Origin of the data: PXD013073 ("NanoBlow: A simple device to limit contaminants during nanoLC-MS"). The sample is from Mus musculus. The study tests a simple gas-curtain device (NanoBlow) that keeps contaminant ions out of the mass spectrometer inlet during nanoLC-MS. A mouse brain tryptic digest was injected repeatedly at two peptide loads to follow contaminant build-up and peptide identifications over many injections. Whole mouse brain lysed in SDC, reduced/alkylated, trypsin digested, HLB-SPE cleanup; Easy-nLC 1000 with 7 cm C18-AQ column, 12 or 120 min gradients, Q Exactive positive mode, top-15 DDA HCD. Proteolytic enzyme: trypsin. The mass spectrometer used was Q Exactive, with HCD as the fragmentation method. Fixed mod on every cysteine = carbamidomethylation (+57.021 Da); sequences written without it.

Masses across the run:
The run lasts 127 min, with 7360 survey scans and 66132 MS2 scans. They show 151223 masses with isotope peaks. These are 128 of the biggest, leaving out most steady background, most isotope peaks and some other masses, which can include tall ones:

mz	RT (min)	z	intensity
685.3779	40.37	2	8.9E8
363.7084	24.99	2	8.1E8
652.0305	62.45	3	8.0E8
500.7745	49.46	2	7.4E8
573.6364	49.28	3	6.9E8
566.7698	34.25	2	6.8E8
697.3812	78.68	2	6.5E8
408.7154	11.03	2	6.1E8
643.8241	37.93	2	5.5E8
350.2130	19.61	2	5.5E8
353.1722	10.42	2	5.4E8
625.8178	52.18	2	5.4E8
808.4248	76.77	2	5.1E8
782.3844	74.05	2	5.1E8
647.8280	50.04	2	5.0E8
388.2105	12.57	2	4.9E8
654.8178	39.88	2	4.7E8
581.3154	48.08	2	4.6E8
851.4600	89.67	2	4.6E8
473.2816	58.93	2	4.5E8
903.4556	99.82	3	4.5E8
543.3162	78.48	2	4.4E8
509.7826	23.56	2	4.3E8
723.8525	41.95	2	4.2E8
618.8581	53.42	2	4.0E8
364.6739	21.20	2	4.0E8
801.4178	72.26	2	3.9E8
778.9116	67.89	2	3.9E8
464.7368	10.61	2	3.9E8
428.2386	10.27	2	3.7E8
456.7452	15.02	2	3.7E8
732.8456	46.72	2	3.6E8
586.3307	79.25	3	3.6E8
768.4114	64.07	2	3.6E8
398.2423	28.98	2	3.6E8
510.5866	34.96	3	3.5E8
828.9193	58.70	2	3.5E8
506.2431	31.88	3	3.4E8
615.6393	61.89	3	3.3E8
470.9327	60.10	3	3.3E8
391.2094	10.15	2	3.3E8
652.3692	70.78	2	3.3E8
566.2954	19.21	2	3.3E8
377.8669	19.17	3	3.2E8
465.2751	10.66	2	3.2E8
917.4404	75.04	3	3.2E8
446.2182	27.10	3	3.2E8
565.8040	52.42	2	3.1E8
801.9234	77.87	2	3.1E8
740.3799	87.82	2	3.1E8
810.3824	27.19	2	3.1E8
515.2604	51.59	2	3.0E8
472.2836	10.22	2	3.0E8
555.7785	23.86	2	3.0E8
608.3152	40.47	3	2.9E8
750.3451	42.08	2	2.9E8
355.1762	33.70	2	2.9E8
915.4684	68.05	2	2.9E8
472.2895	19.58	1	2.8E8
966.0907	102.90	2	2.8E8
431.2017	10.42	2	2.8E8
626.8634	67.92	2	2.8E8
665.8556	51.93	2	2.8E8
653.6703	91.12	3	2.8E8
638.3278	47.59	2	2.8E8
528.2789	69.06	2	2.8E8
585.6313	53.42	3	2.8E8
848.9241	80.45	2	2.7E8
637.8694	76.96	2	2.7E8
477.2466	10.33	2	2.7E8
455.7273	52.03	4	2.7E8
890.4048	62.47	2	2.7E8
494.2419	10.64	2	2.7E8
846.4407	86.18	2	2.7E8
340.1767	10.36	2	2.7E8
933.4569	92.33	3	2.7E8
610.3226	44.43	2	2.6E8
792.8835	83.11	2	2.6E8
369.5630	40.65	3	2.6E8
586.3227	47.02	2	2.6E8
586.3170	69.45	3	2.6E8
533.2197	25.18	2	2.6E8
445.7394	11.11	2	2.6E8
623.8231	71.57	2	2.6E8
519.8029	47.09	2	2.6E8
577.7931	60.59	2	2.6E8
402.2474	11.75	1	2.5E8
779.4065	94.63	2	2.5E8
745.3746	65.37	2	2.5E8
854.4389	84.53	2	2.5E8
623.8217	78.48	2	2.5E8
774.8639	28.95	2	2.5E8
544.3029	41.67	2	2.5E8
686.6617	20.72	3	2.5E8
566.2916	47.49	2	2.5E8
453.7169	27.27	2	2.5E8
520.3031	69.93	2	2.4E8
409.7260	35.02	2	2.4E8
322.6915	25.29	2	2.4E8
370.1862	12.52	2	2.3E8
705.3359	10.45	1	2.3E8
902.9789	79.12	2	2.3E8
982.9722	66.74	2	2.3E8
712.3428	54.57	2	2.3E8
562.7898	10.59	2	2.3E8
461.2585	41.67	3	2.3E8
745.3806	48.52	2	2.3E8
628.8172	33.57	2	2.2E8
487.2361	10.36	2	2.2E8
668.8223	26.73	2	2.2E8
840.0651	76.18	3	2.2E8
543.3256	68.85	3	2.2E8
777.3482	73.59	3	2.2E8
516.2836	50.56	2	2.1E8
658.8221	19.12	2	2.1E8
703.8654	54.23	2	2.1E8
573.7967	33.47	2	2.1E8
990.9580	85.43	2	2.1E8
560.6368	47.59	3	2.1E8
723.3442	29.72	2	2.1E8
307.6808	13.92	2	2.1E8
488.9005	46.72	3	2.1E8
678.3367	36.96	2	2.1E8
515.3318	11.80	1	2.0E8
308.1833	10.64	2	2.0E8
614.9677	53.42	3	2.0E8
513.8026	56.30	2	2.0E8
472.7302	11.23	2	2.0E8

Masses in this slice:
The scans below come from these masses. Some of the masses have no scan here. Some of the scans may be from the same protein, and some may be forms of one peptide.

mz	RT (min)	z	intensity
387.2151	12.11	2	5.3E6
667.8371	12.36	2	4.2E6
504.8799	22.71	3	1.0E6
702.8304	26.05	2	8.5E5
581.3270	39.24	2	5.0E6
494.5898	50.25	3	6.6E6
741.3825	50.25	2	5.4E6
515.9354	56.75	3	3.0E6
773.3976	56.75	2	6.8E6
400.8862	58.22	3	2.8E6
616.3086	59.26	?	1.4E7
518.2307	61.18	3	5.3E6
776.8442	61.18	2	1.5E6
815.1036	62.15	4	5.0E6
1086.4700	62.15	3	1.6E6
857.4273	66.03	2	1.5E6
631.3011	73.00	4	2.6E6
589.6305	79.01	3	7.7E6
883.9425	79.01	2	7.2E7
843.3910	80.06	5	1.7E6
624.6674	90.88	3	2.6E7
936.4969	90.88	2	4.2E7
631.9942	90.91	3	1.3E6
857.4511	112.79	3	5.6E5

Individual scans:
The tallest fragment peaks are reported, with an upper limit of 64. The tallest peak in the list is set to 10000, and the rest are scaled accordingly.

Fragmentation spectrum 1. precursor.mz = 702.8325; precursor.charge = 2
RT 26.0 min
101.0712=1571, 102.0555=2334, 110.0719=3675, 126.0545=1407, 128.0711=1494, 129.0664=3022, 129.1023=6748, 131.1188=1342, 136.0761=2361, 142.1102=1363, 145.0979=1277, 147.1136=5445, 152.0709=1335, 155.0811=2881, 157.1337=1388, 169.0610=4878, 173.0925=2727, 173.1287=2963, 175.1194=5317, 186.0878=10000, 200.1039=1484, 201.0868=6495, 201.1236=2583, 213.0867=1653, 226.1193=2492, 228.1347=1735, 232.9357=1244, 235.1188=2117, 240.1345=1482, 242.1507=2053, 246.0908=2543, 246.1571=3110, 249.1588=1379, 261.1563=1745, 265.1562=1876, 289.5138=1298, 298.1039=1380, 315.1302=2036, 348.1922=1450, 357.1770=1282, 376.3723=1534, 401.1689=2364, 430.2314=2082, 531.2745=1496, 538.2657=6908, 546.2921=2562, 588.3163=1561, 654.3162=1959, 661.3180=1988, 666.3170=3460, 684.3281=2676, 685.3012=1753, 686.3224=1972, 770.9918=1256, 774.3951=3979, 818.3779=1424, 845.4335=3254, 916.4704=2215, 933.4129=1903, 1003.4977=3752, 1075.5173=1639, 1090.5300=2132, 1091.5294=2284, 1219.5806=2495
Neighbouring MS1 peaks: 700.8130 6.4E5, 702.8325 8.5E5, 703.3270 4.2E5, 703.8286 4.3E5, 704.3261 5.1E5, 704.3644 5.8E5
Assignment: GQESSAALN[+0.9840]GEVNK
Estimated probability: 0.99
Competing matches: none
Protein: RIKEN cDNA D430041D05 gene (D430041D05Rik, A0A2R8VKG2)
Fragment ions:
186.0878,b2
129.1023,y1-H2O
147.1136,y1
169.0610,b2-NH3
774.3951,y7
1003.4977,y10
845.4335,y8
546.2921,y5
1219.5806,y12
401.1689,N[+0.9840]GEV internal
102.0555,imm(E)
1091.5294,y11 M+1
916.4704,y9
1090.5300,y11
315.1302,b3
661.3180,y6
261.1563,y2
101.0712,imm(Q)
298.1039,b3-NH3
357.1770,ALN[+0.9840]G internal

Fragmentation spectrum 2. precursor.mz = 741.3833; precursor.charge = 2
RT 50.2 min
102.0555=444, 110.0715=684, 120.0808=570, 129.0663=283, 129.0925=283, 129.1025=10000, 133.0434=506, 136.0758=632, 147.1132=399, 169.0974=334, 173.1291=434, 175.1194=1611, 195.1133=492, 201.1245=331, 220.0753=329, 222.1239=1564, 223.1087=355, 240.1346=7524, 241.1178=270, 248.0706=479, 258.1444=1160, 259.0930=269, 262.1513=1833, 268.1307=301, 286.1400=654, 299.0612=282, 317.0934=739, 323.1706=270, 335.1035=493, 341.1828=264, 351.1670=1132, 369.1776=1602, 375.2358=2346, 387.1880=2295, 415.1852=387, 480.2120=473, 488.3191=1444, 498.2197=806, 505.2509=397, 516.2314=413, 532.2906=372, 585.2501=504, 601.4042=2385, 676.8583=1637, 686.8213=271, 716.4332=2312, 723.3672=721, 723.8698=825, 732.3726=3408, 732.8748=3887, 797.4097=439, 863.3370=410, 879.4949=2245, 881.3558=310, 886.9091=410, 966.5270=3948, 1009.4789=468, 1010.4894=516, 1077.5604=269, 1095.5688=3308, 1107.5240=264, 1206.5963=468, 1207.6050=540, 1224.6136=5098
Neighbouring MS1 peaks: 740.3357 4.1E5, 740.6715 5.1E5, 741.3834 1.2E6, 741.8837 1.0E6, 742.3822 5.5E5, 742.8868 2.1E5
Assignment: EKEESYDLILSR
Estimated probability: 0.99
Competing matches: none
Protein: Glutathione S-transferase A4 (Gsta4, P24472)
Fragment ions:
240.1346,b2-H2O
1224.6136,y10
966.5270,y8
732.8748,precursor-H2O 2+ M+1
732.3726,precursor-H2O 2+
1095.5688,y9
601.4042,y5
375.2358,y3
716.4332,y6
387.1880,b3
879.4949,y7
262.1513,y2
676.8583,y11 2+
175.1194,y1
369.1776,b3-H2O
488.3191,y4
258.1444,b2
498.2197,b4-H2O
136.0758,imm(Y)
1207.6050,y10-H2O M+1
585.2501,b5-H2O
1206.5963,y10-H2O
102.0555,a1
173.1291,LS-CO internal
516.2314,b4
863.3370,b7-H2O
201.1245,LS internal
881.3558,b7
241.1178,b2-NH3
259.0930,EE internal
1077.5604,y9-H2O
1107.5240,b9

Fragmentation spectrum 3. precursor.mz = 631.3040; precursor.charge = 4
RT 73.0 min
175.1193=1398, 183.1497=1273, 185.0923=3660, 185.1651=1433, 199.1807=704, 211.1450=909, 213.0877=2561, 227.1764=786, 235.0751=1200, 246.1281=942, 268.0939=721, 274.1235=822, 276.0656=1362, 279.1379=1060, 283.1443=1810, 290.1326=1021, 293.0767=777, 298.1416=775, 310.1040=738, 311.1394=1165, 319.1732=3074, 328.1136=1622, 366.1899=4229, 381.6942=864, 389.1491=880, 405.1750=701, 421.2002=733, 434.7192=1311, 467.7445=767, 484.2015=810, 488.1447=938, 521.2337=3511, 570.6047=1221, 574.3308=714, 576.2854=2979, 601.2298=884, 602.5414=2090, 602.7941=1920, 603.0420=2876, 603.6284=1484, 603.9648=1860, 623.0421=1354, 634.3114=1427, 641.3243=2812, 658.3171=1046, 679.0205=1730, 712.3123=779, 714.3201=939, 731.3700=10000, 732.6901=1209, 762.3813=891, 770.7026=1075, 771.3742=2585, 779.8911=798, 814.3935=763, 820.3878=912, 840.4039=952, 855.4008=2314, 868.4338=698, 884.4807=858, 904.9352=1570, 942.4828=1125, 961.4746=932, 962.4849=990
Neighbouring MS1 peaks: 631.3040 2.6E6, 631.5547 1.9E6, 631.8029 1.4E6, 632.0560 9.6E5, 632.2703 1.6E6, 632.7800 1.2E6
Assignment: DPDCLLVATDRDPWHPLSDGSR
Estimated probability: 0.99
Competing matches: none
Protein: Chronophin (Pdxp, P60487)
Fragment ions:
731.3700,y7
366.1899,y7 2+
185.0923,a2
521.2337,y5
319.1732,y3
576.2854,y10 2+
603.0420,y21 4+ M+2
641.3243,y17 3+
213.0877,b2
855.4008,y15 2+
602.5414,y21 4+
602.7941,y21 4+ M+1
603.9648,y16 3+ M+1
679.0205,y18 3+
328.1136,b3
904.9352,y16 2+
603.6284,y16 3+
634.3114,y6
175.1193,y1
276.0656,DC internal
434.7192,y8 2+
183.1497,PL-CO internal
570.6047,y15 3+
770.7026,y20 3+
246.1281,CL-CO internal
714.3201,b6
488.1447,b4
961.4746,y17 2+
211.1450,PL internal
601.2298,b5
389.1491,DCL internal
274.1235,CL internal
227.1764,LL internal
310.1040,b3-H2O
421.2002,PWH internal
199.1807,LL-CO internal
868.4338,y8

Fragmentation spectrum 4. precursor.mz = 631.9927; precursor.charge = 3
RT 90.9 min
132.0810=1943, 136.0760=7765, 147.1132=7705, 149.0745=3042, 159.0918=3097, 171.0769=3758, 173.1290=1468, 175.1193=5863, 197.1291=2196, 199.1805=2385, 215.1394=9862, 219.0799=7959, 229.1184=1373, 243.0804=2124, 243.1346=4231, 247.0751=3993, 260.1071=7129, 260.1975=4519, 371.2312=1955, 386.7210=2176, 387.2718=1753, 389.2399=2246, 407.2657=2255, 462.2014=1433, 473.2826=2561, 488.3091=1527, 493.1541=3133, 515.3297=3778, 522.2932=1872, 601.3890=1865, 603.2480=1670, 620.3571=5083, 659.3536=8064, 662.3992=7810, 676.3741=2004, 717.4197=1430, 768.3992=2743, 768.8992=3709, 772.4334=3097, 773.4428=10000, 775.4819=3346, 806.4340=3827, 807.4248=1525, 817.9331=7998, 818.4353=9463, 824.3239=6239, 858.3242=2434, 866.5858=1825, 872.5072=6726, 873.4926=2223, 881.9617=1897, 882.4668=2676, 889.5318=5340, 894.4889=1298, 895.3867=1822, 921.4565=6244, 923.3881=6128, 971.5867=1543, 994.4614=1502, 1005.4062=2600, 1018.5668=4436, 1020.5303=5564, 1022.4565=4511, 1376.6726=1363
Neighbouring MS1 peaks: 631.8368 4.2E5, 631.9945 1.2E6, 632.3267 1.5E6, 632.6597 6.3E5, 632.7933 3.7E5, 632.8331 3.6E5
Assignment: MQVNAEEVVVGDLVEIK with a sodium ion in place of a proton (+21.982 Da) (unlocalised)
Estimated probability: 0.90
Competing matches: none
Protein: Sodium/potassium-transporting ATPase subunit alpha-3 (Atp1a3, Q6PIC6)
Fragment ions:
773.4428,y7
818.4353,y15 2+ M+1
817.9331,y15 2+
147.1132,y1
260.1071,b2
872.5072,y8
824.3239,b7
923.3881,b8
260.1975,y2
1022.4565,b9
768.8992,y14 2+ M+1
768.3992,y14 2+
882.4668,y16 2+ M+1
389.2399,y3
243.0804,b2-NH3
371.2312,y3-H2O
881.9617,y16 2+
601.3890,y5
971.5867,y9
488.3091,y4
994.4614,a9

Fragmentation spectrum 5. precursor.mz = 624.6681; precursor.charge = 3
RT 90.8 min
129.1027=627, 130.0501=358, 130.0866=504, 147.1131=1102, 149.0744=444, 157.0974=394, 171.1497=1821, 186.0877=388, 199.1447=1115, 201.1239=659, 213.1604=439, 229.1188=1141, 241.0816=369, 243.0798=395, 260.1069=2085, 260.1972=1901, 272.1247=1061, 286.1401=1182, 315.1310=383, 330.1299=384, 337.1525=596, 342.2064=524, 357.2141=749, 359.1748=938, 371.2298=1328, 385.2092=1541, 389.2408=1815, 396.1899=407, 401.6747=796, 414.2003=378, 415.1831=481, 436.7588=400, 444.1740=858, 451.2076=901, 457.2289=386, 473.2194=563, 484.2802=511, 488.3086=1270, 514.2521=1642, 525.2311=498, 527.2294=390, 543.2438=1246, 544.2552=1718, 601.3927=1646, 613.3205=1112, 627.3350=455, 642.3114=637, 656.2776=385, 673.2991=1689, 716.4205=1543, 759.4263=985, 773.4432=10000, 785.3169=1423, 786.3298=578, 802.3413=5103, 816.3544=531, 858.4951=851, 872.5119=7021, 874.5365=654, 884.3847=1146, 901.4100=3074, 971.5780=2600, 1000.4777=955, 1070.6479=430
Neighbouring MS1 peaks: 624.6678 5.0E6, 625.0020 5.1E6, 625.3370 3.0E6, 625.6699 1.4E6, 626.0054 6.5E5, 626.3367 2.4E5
Compared with scan 4, this peptide measures about 21.97 Da lighter. Shared peaks include scan 4's y1, y2, y3, y4, y5, y7, y8 and y9. Moved by the same mass: that scan's b7 to 802.3413, b8 to 901.4100, b9 to 1000.4777.
Assignment: MQVNAEEVVVGDLVEIK
Estimated probability: 0.99
Competing matches: none
Protein: Sodium/potassium-transporting ATPase subunit alpha-3 (Atp1a3, Q6PIC6)
Fragment ions:
773.4432,y7
872.5119,y8
802.3413,b7
901.4100,b8
971.5780,y9
260.1069,b2
260.1972,y2
171.1497,VV-CO internal
389.2408,y3
544.2552,b5
673.2991,b6
601.3927,y5
716.4205,y6
385.2092,VGDL internal
785.3169,b7-NH3
371.2298,y3-H2O
488.3086,y4
286.1401,GDL internal
884.3847,b8-NH3
229.1188,EV internal
199.1447,VV internal
147.1131,y1
272.1247,VGD internal
1000.4777,b9
359.1748,b3
444.1740,NAEE internal
201.1239,EV-CO internal
129.1027,y1-H2O
473.2194,b4
130.0866,y1-NH3
213.1604,LV internal
1070.6479,y10
436.7588,y8 2+
243.0798,b2-NH3
157.0974,VG internal
527.2294,b5-NH3
186.0877,NA internal
457.2289,EEVV internal
656.2776,b6-NH3
330.1299,AEE internal
315.1310,NAE internal
414.2003,VNAE internal

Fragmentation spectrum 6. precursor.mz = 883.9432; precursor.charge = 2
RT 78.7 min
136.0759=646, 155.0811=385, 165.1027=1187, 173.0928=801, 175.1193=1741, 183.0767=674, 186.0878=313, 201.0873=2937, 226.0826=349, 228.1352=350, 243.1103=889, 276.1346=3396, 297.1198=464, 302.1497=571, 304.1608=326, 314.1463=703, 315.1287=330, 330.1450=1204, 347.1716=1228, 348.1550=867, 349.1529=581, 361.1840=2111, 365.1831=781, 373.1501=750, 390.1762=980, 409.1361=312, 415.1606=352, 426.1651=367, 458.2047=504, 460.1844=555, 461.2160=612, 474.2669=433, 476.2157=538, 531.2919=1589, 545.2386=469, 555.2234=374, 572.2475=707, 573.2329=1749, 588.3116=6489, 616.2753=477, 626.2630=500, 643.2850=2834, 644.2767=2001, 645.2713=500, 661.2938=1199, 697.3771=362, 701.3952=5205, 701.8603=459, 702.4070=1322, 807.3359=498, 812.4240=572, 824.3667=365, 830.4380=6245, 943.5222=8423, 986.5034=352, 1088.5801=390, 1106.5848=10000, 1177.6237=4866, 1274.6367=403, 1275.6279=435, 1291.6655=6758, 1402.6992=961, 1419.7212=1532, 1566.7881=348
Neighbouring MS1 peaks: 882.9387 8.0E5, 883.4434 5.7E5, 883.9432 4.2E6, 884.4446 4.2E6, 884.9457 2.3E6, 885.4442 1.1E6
Assignment: EAFQNAYLELGGLGER
Estimated probability: 0.99
Competing matches: none
Protein: Sodium/potassium-transporting ATPase subunit alpha-3 (Atp1a3, Q6PIC6)
Fragment ions:
1106.5848,y10
943.5222,y9
1291.6655,y12
588.3116,y6
830.4380,y8
701.3952,y7
1177.6237,y11
276.1346,FQ internal
201.0873,b2
643.2850,b6-H2O
361.1840,y3
573.2329,b5-NH3
175.1193,y1
531.2919,y5
1419.7212,y13
347.1716,AFQ internal
330.1450,b3-H2O
661.2938,b6
390.1762,FQN internal
1402.6992,y13-NH3
243.1103,QN internal
348.1550,b3
173.0928,a2
572.2475,b5-H2O
314.1463,QNA internal
183.0767,b2-H2O
136.0759,imm(Y)
461.2160,AFQN internal
349.1529,NAY internal
812.4240,y8-H2O
476.2157,b4
458.2047,b4-H2O
807.3359,b7-NH3
474.2669,y4
1274.6367,y12-NH3
1088.5801,y10-H2O
824.3667,b7
228.1352,LGG internal
1566.7881,y14
304.1608,y2
186.0878,NA internal

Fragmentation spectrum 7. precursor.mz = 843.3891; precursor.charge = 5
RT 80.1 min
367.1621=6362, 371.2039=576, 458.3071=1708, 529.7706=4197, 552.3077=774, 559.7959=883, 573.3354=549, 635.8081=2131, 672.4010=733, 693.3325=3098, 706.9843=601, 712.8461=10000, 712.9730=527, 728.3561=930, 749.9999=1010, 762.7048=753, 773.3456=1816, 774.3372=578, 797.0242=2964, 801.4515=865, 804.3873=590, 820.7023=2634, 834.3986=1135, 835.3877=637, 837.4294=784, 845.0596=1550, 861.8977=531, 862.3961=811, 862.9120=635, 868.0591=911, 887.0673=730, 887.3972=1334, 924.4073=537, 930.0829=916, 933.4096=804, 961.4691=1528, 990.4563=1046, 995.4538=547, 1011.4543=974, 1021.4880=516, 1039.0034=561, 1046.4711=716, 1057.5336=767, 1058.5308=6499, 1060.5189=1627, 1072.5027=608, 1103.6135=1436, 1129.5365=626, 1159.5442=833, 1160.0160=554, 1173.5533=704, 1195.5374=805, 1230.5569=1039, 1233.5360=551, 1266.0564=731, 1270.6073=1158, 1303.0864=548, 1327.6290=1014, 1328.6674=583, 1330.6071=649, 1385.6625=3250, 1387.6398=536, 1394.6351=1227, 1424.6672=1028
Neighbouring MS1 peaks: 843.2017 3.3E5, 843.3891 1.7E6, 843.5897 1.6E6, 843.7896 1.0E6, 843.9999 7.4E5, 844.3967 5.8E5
Assignment: RVDIDEFDENKFVDEHEEAAAAAGEPGPDPCEVDGLLR isolated at M+1
Estimated probability: 0.80
Competing matches: none
Protein: Actin-related protein 2/3 complex subunit 5-like protein (Arpc5l, Q9D898), if the peptide is right
Fragment ions:
712.8461,y13 2+
1058.5308,y9
367.1621,PGPD internal
529.7706,y9 2+
797.0242,b20 3+
820.7023,b21 3+
635.8081,y11 2+
773.3456,b19 3+
458.3071,y4
961.4691,y8
887.3972,b24 3+ M+1
1394.6351,b25 2+
1270.6073,y11
990.4563,b8
1230.5569,b21 2+
1424.6672,y13
1327.6290,y12
728.3561,b6
930.0829,b25 3+
868.0591,b23 3+
801.4515,y7
862.3961,b14 2+ M+1
672.4010,y6
1266.0564,b22 2+
887.0673,b24 3+
1173.5533,y10
804.3873,b13 2+
371.2039,b3
1233.5360,b10
573.3354,y5
1303.0864,y25 2+
861.8977,b14 2+

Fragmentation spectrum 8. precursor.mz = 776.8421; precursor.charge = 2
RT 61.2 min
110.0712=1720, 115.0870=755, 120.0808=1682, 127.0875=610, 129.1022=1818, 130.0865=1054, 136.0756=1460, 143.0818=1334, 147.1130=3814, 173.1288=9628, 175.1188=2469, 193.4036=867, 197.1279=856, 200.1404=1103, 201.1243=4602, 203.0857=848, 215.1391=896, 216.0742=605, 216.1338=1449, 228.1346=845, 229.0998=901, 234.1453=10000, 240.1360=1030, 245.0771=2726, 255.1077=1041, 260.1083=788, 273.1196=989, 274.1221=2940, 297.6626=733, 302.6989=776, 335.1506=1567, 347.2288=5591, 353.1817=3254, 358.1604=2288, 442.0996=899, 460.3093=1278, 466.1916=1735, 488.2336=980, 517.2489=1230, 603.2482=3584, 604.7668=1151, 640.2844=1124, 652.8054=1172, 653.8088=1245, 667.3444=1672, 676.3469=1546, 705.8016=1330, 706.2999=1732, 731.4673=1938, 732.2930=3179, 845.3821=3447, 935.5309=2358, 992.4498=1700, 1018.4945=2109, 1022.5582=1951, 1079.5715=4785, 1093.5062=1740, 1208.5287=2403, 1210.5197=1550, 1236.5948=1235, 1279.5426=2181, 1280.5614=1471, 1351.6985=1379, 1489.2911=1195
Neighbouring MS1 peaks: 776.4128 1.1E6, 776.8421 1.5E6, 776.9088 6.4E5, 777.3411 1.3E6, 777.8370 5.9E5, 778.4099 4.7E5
Assignment: AAMADTFLEHMCR
Estimated probability: 0.99
Competing matches: none
Protein: Pyruvate kinase PKM (Pkm, P52480)
Fragment ions:
603.2482,y4
845.3821,y6
732.2930,y5
274.1221,b3
175.1188,y1
1208.5287,y9
1279.5426,y10
1093.5062,y8
466.1916,y3
706.2999,y11 2+ M+1
110.0712,imm(H)
992.4498,y7
120.0808,imm(F)
335.1506,y2
143.0818,b2
705.8016,y11 2+
604.7668,y9 2+
640.2844,y10 2+
115.0870,a2

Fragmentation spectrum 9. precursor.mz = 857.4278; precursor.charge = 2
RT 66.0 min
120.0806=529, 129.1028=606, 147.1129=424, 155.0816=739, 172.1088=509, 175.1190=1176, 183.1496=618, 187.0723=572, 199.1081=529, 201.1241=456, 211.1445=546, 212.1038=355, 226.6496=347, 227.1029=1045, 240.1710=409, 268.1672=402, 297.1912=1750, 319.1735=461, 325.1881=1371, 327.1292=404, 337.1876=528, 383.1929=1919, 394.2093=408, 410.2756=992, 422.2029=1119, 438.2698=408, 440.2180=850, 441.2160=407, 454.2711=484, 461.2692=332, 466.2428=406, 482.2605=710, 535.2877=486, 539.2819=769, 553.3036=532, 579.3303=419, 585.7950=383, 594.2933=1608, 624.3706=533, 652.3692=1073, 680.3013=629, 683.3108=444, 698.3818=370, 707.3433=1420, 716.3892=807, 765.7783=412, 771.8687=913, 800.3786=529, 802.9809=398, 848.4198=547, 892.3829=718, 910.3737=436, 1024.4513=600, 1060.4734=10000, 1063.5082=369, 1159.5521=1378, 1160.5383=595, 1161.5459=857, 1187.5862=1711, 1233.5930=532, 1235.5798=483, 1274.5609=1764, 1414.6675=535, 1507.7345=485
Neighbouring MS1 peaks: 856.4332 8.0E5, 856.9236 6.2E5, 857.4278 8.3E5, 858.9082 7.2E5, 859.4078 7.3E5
Assignment: EGLPEPSDATHLFSGR isolated at M+1
Estimated probability: 0.99
Competing matches: none
Protein: Disintegrin and metalloproteinase domain-containing protein 11 (Adam11, Q9R1V4)
Fragment ions:
1187.5862,y11
594.2933,y11 2+
707.3433,y13 2+
175.1190,y1
716.3892,y6
187.0723,b2
120.0806,imm(F)
319.1735,y3
579.3303,y5
466.2428,y4
698.3818,y6-H2O

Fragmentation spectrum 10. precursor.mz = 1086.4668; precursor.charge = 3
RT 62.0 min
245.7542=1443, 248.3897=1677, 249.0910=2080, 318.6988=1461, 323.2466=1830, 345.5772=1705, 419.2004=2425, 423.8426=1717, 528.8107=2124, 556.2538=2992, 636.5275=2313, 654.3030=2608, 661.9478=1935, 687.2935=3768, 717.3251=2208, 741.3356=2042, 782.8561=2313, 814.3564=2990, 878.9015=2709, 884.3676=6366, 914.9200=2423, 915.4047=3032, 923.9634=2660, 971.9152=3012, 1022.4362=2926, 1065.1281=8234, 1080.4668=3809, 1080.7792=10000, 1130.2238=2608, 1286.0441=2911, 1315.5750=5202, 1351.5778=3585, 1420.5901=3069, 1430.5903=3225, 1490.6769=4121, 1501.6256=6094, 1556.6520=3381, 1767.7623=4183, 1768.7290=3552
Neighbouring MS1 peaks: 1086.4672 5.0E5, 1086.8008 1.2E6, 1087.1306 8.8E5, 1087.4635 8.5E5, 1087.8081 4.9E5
Assignment: M[+15.9949]TVAHMWFDNQIHEADTTEDQSGTSFDK
Estimated probability: 0.90
Competing matches: none
Protein: Sodium/potassium-transporting ATPase subunit alpha-3 (Atp1a3, Q6PIC6)
Fragment ions:
1080.7792,precursor-NH3 3+
1065.1281,precursor-CH4SO 3+
884.3676,y16 2+
1501.6256,y14
1315.5750,y12
1767.7623,y16
1490.6769,b12
1080.4668,precursor-H2O 3+
687.2935,b6
1351.5778,y23 2+
1430.5903,y13
971.9152,b16 2+
556.2538,b5
814.3564,b13 2+
1022.4362,b17 2+
1286.0441,y22 2+
654.3030,y6
419.2004,b4
249.0910,b2
741.3356,y7

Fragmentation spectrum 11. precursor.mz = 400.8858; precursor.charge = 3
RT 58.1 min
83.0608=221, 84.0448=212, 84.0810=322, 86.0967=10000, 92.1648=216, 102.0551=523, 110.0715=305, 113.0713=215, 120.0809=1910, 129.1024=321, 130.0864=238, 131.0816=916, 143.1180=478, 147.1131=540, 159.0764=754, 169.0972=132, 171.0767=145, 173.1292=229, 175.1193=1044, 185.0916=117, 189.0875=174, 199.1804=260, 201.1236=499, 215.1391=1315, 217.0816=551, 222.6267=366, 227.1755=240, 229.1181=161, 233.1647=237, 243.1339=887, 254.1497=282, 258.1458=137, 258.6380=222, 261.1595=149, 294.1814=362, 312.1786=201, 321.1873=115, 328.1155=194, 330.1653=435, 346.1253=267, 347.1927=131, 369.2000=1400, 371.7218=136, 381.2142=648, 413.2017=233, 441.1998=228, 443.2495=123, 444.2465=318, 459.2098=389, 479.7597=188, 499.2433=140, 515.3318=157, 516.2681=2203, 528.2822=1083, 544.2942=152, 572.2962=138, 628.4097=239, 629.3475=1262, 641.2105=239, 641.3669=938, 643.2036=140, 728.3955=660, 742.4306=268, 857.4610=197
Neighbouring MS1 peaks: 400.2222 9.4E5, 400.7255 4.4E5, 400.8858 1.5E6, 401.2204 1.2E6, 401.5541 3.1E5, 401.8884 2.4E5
Assignment: LETDILFGHR
Estimated probability: 0.99
Competing matches: none
Protein: Chronophin (Pdxp, P60487)
Fragment ions:
86.0967,imm(L/I)
516.2681,y4
120.0809,imm(F)
369.2000,y3
215.1391,a2
629.3475,y5
175.1193,y1
243.1339,b2
217.0816,TD internal
102.0551,imm(E)
201.1236,DI-CO internal
330.1653,TDI internal
459.2098,b4
110.0715,imm(H)
742.4306,y6
346.1253,ETD internal
199.1804,IL-CO internal
227.1755,IL internal
233.1647,LF-CO internal
441.1998,b4-H2O
258.6380,y4 2+
84.0448,imm(E-H2O)
312.1786,y2
857.4610,y7
328.1155,ETD-H2O internal
479.7597,y8 2+
189.0875,TD-CO internal
229.1181,DI internal
261.1595,LF internal
499.2433,y4-NH3
572.2962,b5
371.7218,y6 2+
443.2495,TDIL internal

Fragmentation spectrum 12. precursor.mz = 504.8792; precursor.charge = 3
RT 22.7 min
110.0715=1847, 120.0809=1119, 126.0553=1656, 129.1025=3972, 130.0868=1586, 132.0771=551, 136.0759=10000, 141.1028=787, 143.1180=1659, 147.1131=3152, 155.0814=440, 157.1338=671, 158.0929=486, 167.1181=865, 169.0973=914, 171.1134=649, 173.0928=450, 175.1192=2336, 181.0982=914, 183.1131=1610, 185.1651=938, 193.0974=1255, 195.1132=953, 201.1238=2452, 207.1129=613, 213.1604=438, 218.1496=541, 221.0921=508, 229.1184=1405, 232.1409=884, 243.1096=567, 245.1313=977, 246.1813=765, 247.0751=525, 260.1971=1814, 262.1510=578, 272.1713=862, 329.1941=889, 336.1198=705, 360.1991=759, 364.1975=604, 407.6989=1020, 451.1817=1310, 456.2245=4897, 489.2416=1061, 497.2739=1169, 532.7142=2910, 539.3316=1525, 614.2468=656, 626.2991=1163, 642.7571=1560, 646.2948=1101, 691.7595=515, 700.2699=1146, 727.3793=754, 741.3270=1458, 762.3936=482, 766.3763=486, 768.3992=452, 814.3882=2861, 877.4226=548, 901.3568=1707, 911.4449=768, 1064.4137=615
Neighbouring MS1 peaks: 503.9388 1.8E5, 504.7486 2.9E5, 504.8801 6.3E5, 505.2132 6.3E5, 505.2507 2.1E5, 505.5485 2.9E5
Assignment: LDGYYCDHEQGR
Estimated probability: 0.99
Competing matches: none
Protein: Disintegrin and metalloproteinase domain-containing protein 11 (Adam11, Q9R1V4)
Fragment ions:
136.0759,imm(Y)
532.7142,y8 2+
201.1238,a2
175.1192,y1
110.0715,imm(H)
901.3568,y7
642.7571,y10 2+
741.3270,y6
229.1184,b2
451.1817,y7 2+
193.0974,GY-CO internal
626.2991,y5
700.2699,y11 2+
489.2416,y4
232.1409,y2
360.1991,y3
336.1198,DGY internal
614.2468,y9 2+
1064.4137,y8
691.7595,y11-NH3 2+
221.0921,GY internal
158.0929,y1-NH3

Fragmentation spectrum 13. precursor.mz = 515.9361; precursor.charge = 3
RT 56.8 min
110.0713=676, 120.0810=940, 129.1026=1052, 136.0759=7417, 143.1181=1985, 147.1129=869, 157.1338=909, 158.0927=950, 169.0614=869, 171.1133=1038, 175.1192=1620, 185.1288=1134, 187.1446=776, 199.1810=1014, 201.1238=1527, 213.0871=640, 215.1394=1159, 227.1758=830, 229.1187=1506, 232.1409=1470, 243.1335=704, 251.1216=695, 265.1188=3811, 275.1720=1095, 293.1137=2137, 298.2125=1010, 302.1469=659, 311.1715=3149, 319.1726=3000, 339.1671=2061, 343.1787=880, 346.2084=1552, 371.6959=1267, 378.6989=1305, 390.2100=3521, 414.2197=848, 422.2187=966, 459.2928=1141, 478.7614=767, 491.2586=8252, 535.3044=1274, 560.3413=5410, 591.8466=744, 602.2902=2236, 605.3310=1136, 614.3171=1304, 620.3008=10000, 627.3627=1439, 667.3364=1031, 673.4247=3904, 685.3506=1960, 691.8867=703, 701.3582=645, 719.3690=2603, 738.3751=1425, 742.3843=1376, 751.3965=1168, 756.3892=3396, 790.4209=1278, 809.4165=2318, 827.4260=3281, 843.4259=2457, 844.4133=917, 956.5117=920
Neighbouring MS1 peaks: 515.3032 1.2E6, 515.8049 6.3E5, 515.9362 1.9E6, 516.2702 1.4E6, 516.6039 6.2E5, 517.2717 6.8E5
Assignment: TPGTGSLAAAVETASGR
Estimated probability: 0.99
Competing matches: none
Protein: Chronophin (Pdxp, P60487)
Fragment ions:
620.3008,y6
491.2586,y5
390.2100,y4
756.3892,b9
827.4260,b10
319.1726,y3
719.3690,y7
843.4259,y9-H2O
809.4165,b10-H2O
602.2902,y6-H2O
339.1671,b4-H2O
685.3506,b8
175.1192,y1
201.1238,SL internal
229.1187,VE internal
232.1409,y2
738.3751,b9-H2O
614.3171,b7
185.1288,LA internal
171.1133,a2
667.3364,b8-H2O
422.2187,y9-H2O 2+
158.0927,y1-NH3
844.4133,y9-NH3
157.1338,LA-CO internal
302.1469,y3-NH3
701.3582,y7-H2O
Likely also present: EGGLLTLAGAK [z=2] - y1 147.1129, y3 275.1720, y4 346.2084, y5 459.2928, y6 560.3413, y7 673.4247

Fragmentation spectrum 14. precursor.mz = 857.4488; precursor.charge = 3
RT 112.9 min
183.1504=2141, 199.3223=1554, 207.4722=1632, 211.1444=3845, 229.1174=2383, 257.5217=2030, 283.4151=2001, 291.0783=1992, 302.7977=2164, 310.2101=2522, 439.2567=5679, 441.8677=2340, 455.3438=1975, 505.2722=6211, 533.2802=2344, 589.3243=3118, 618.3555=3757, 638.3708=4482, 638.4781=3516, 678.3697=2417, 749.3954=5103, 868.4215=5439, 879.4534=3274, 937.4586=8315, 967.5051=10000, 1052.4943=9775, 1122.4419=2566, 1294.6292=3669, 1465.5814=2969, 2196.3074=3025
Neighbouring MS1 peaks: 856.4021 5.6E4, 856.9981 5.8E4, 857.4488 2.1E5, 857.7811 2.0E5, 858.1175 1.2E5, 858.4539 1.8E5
Assignment: DGHLLFGQVPLVEIDGMMLTQTR
Estimated probability: 0.90
Competing matches: none
Protein: Glutathione S-transferase A4 (Gsta4, P24472)
Fragment ions:
967.5051,b9
1052.4943,y9
937.4586,y8
505.2722,y4
439.2567,PLVE internal
868.4215,b8
749.3954,y6
211.1444,PL internal
618.3555,y5
1294.6292,y11
589.3243,b11 2+
310.2101,VPL internal
229.1174,VE internal
183.1504,PL-CO internal

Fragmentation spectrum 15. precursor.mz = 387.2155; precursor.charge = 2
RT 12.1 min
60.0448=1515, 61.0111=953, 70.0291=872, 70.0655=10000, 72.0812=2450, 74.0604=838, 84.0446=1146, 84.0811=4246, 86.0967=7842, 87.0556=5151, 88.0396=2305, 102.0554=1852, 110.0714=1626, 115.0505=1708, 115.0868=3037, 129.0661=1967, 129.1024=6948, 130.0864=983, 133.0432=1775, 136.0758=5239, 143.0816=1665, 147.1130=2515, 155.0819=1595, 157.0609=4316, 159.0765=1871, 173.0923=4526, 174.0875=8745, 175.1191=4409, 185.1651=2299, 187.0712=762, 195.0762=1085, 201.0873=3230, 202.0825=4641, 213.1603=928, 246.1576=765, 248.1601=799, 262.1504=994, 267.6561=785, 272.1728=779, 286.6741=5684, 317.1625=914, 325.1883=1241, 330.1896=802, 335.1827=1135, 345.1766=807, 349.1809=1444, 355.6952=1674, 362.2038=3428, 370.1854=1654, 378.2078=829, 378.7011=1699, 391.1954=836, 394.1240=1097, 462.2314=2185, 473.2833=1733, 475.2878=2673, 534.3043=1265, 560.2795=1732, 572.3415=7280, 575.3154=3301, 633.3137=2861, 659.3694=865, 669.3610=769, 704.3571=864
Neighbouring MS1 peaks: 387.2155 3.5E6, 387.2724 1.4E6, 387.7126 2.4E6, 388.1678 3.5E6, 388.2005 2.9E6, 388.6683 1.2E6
Assignment: NSPINTK
Estimated probability: 0.99
Competing matches: none
Protein: Actin-related protein 2/3 complex subunit 5-like protein (Arpc5l, Q9D898)
Fragment ions:
70.0655,imm(P)
174.0875,a2
86.0967,imm(L/I)
572.3415,y5
129.1024,y1-H2O
286.6741,y5 2+
87.0556,a1
202.0825,b2
84.0811,imm(K-NH3)
362.2038,y3
475.2878,y4
147.1130,y1
378.7011,precursor-NH3 2+
60.0448,imm(S)
325.1883,PIN internal
130.0864,y1-NH3
659.3694,y6
74.0604,imm(T)
378.2078,precursor-H2O 2+
345.1766,y3-NH3
330.1896,y6 2+
248.1601,y2

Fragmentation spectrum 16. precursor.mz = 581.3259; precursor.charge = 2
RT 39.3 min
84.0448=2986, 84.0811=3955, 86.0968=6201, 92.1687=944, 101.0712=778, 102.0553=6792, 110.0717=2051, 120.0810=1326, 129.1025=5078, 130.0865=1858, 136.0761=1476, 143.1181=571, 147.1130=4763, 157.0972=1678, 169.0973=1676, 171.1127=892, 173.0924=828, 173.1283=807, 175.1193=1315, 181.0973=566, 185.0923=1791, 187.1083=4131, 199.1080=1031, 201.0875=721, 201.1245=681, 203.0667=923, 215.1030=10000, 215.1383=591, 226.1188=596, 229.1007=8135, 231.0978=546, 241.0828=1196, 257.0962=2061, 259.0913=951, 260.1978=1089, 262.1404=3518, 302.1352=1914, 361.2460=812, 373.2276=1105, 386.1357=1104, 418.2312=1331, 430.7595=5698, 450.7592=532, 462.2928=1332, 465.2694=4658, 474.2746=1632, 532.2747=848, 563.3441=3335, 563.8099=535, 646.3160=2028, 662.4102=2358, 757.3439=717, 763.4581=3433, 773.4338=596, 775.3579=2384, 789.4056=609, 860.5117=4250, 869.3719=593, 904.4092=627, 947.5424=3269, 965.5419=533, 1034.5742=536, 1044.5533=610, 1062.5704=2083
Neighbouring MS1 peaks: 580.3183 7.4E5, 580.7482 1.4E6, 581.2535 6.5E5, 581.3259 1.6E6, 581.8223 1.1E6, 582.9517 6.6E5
Assignment: VDSPTVTTTLK
Estimated probability: 0.99
Competing matches: none
Protein: Kinesin light chain 1 (Klc1, O88447)
Fragment ions:
215.1030,b2
86.0968,imm(L/I)
430.7595,y8 2+
129.1025,y1-H2O
147.1130,y1
465.2694,y9-H2O 2+
860.5117,y8
187.1083,a2
84.0811,imm(K-NH3)
763.4581,y7
563.3441,y5
947.5424,y9
662.4102,y6
1062.5704,y10
302.1352,b3
130.0865,y1-NH3
185.0923,SP internal
157.0972,SP-CO internal
474.2746,y9 2+
462.2928,y4
373.2276,y7-H2O 2+
260.1978,y2
199.1080,PT internal
203.0667,DS internal
171.1127,PT-CO internal
361.2460,y3
173.1283,TV-CO internal
201.1245,TV internal
1044.5533,y10-H2O
215.1383,TL internal
181.0973,PT-H2O internal

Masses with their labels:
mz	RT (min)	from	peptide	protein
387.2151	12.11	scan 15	NSPINTK	Arpc5l
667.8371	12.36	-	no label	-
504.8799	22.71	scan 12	LDGYYCDHEQGR	Adam11
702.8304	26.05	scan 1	GQESSAALN[+0.9840]GEVNK	RIKEN cDNA D430041D05 gene (A0A2R8VKG2)
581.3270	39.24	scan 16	VDSPTVTTTLK	Klc1
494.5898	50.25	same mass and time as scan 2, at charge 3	EKEESYDLILSR	Gsta4
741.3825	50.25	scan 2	EKEESYDLILSR	Gsta4
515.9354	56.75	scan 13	TPGTGSLAAAVETASGR	Pdxp
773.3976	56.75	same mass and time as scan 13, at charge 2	TPGTGSLAAAVETASGR	Pdxp
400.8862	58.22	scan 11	LETDILFGHR	Pdxp
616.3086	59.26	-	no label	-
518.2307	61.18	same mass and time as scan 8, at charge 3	AAMADTFLEHMCR	Pkm
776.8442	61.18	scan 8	AAMADTFLEHMCR	Pkm
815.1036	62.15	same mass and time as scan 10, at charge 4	M[+15.9949]TVAHMWFDNQIHEADTTEDQSGTSFDK	Atp1a3
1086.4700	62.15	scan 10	M[+15.9949]TVAHMWFDNQIHEADTTEDQSGTSFDK	Atp1a3
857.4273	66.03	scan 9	EGLPEPSDATHLFSGR isolated at M+1	Adam11
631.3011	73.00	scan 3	DPDCLLVATDRDPWHPLSDGSR	Pdxp
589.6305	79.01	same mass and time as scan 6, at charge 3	EAFQNAYLELGGLGER	Atp1a3
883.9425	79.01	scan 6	EAFQNAYLELGGLGER	Atp1a3
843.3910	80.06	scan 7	RVDIDEFDENKFVDEHEEAAAAAGEPGPDPCEVDGLLR isolated at M+1 (uncertain)	Arpc5l, if the peptide is right
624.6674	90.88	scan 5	MQVNAEEVVVGDLVEIK	Atp1a3
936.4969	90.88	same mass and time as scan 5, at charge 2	MQVNAEEVVVGDLVEIK	Atp1a3
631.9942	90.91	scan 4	MQVNAEEVVVGDLVEIK with a sodium ion in place of a proton (+21.982 Da); the site is not settled	Atp1a3
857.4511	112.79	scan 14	DGHLLFGQVPLVEIDGMMLTQTR	Gsta4

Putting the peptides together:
- Scans 2 and 14: 2 peptides of Glutathione S-transferase A4 (Gsta4, P24472). These scans cover residues 47-69 and 116-127 of its 222 residues.
- Scans 3, 11 and 13: 3 peptides of Chronophin (Pdxp, P60487). These scans cover residues 164-202 and 236-245 of its 292 residues.
- Scans 4, 5, 6 and 10: 3 peptides of Sodium/potassium-transporting ATPase subunit alpha-3 (Atp1a3, Q6PIC6). These scans cover residues 168-184, 376-403 and 526-541 of its 1013 residues.
- Scans 9 and 12: 2 peptides of Disintegrin and metalloproteinase domain-containing protein 11 (Adam11, Q9R1V4). These scans cover residues 322-337 and 534-545 of its 773 residues.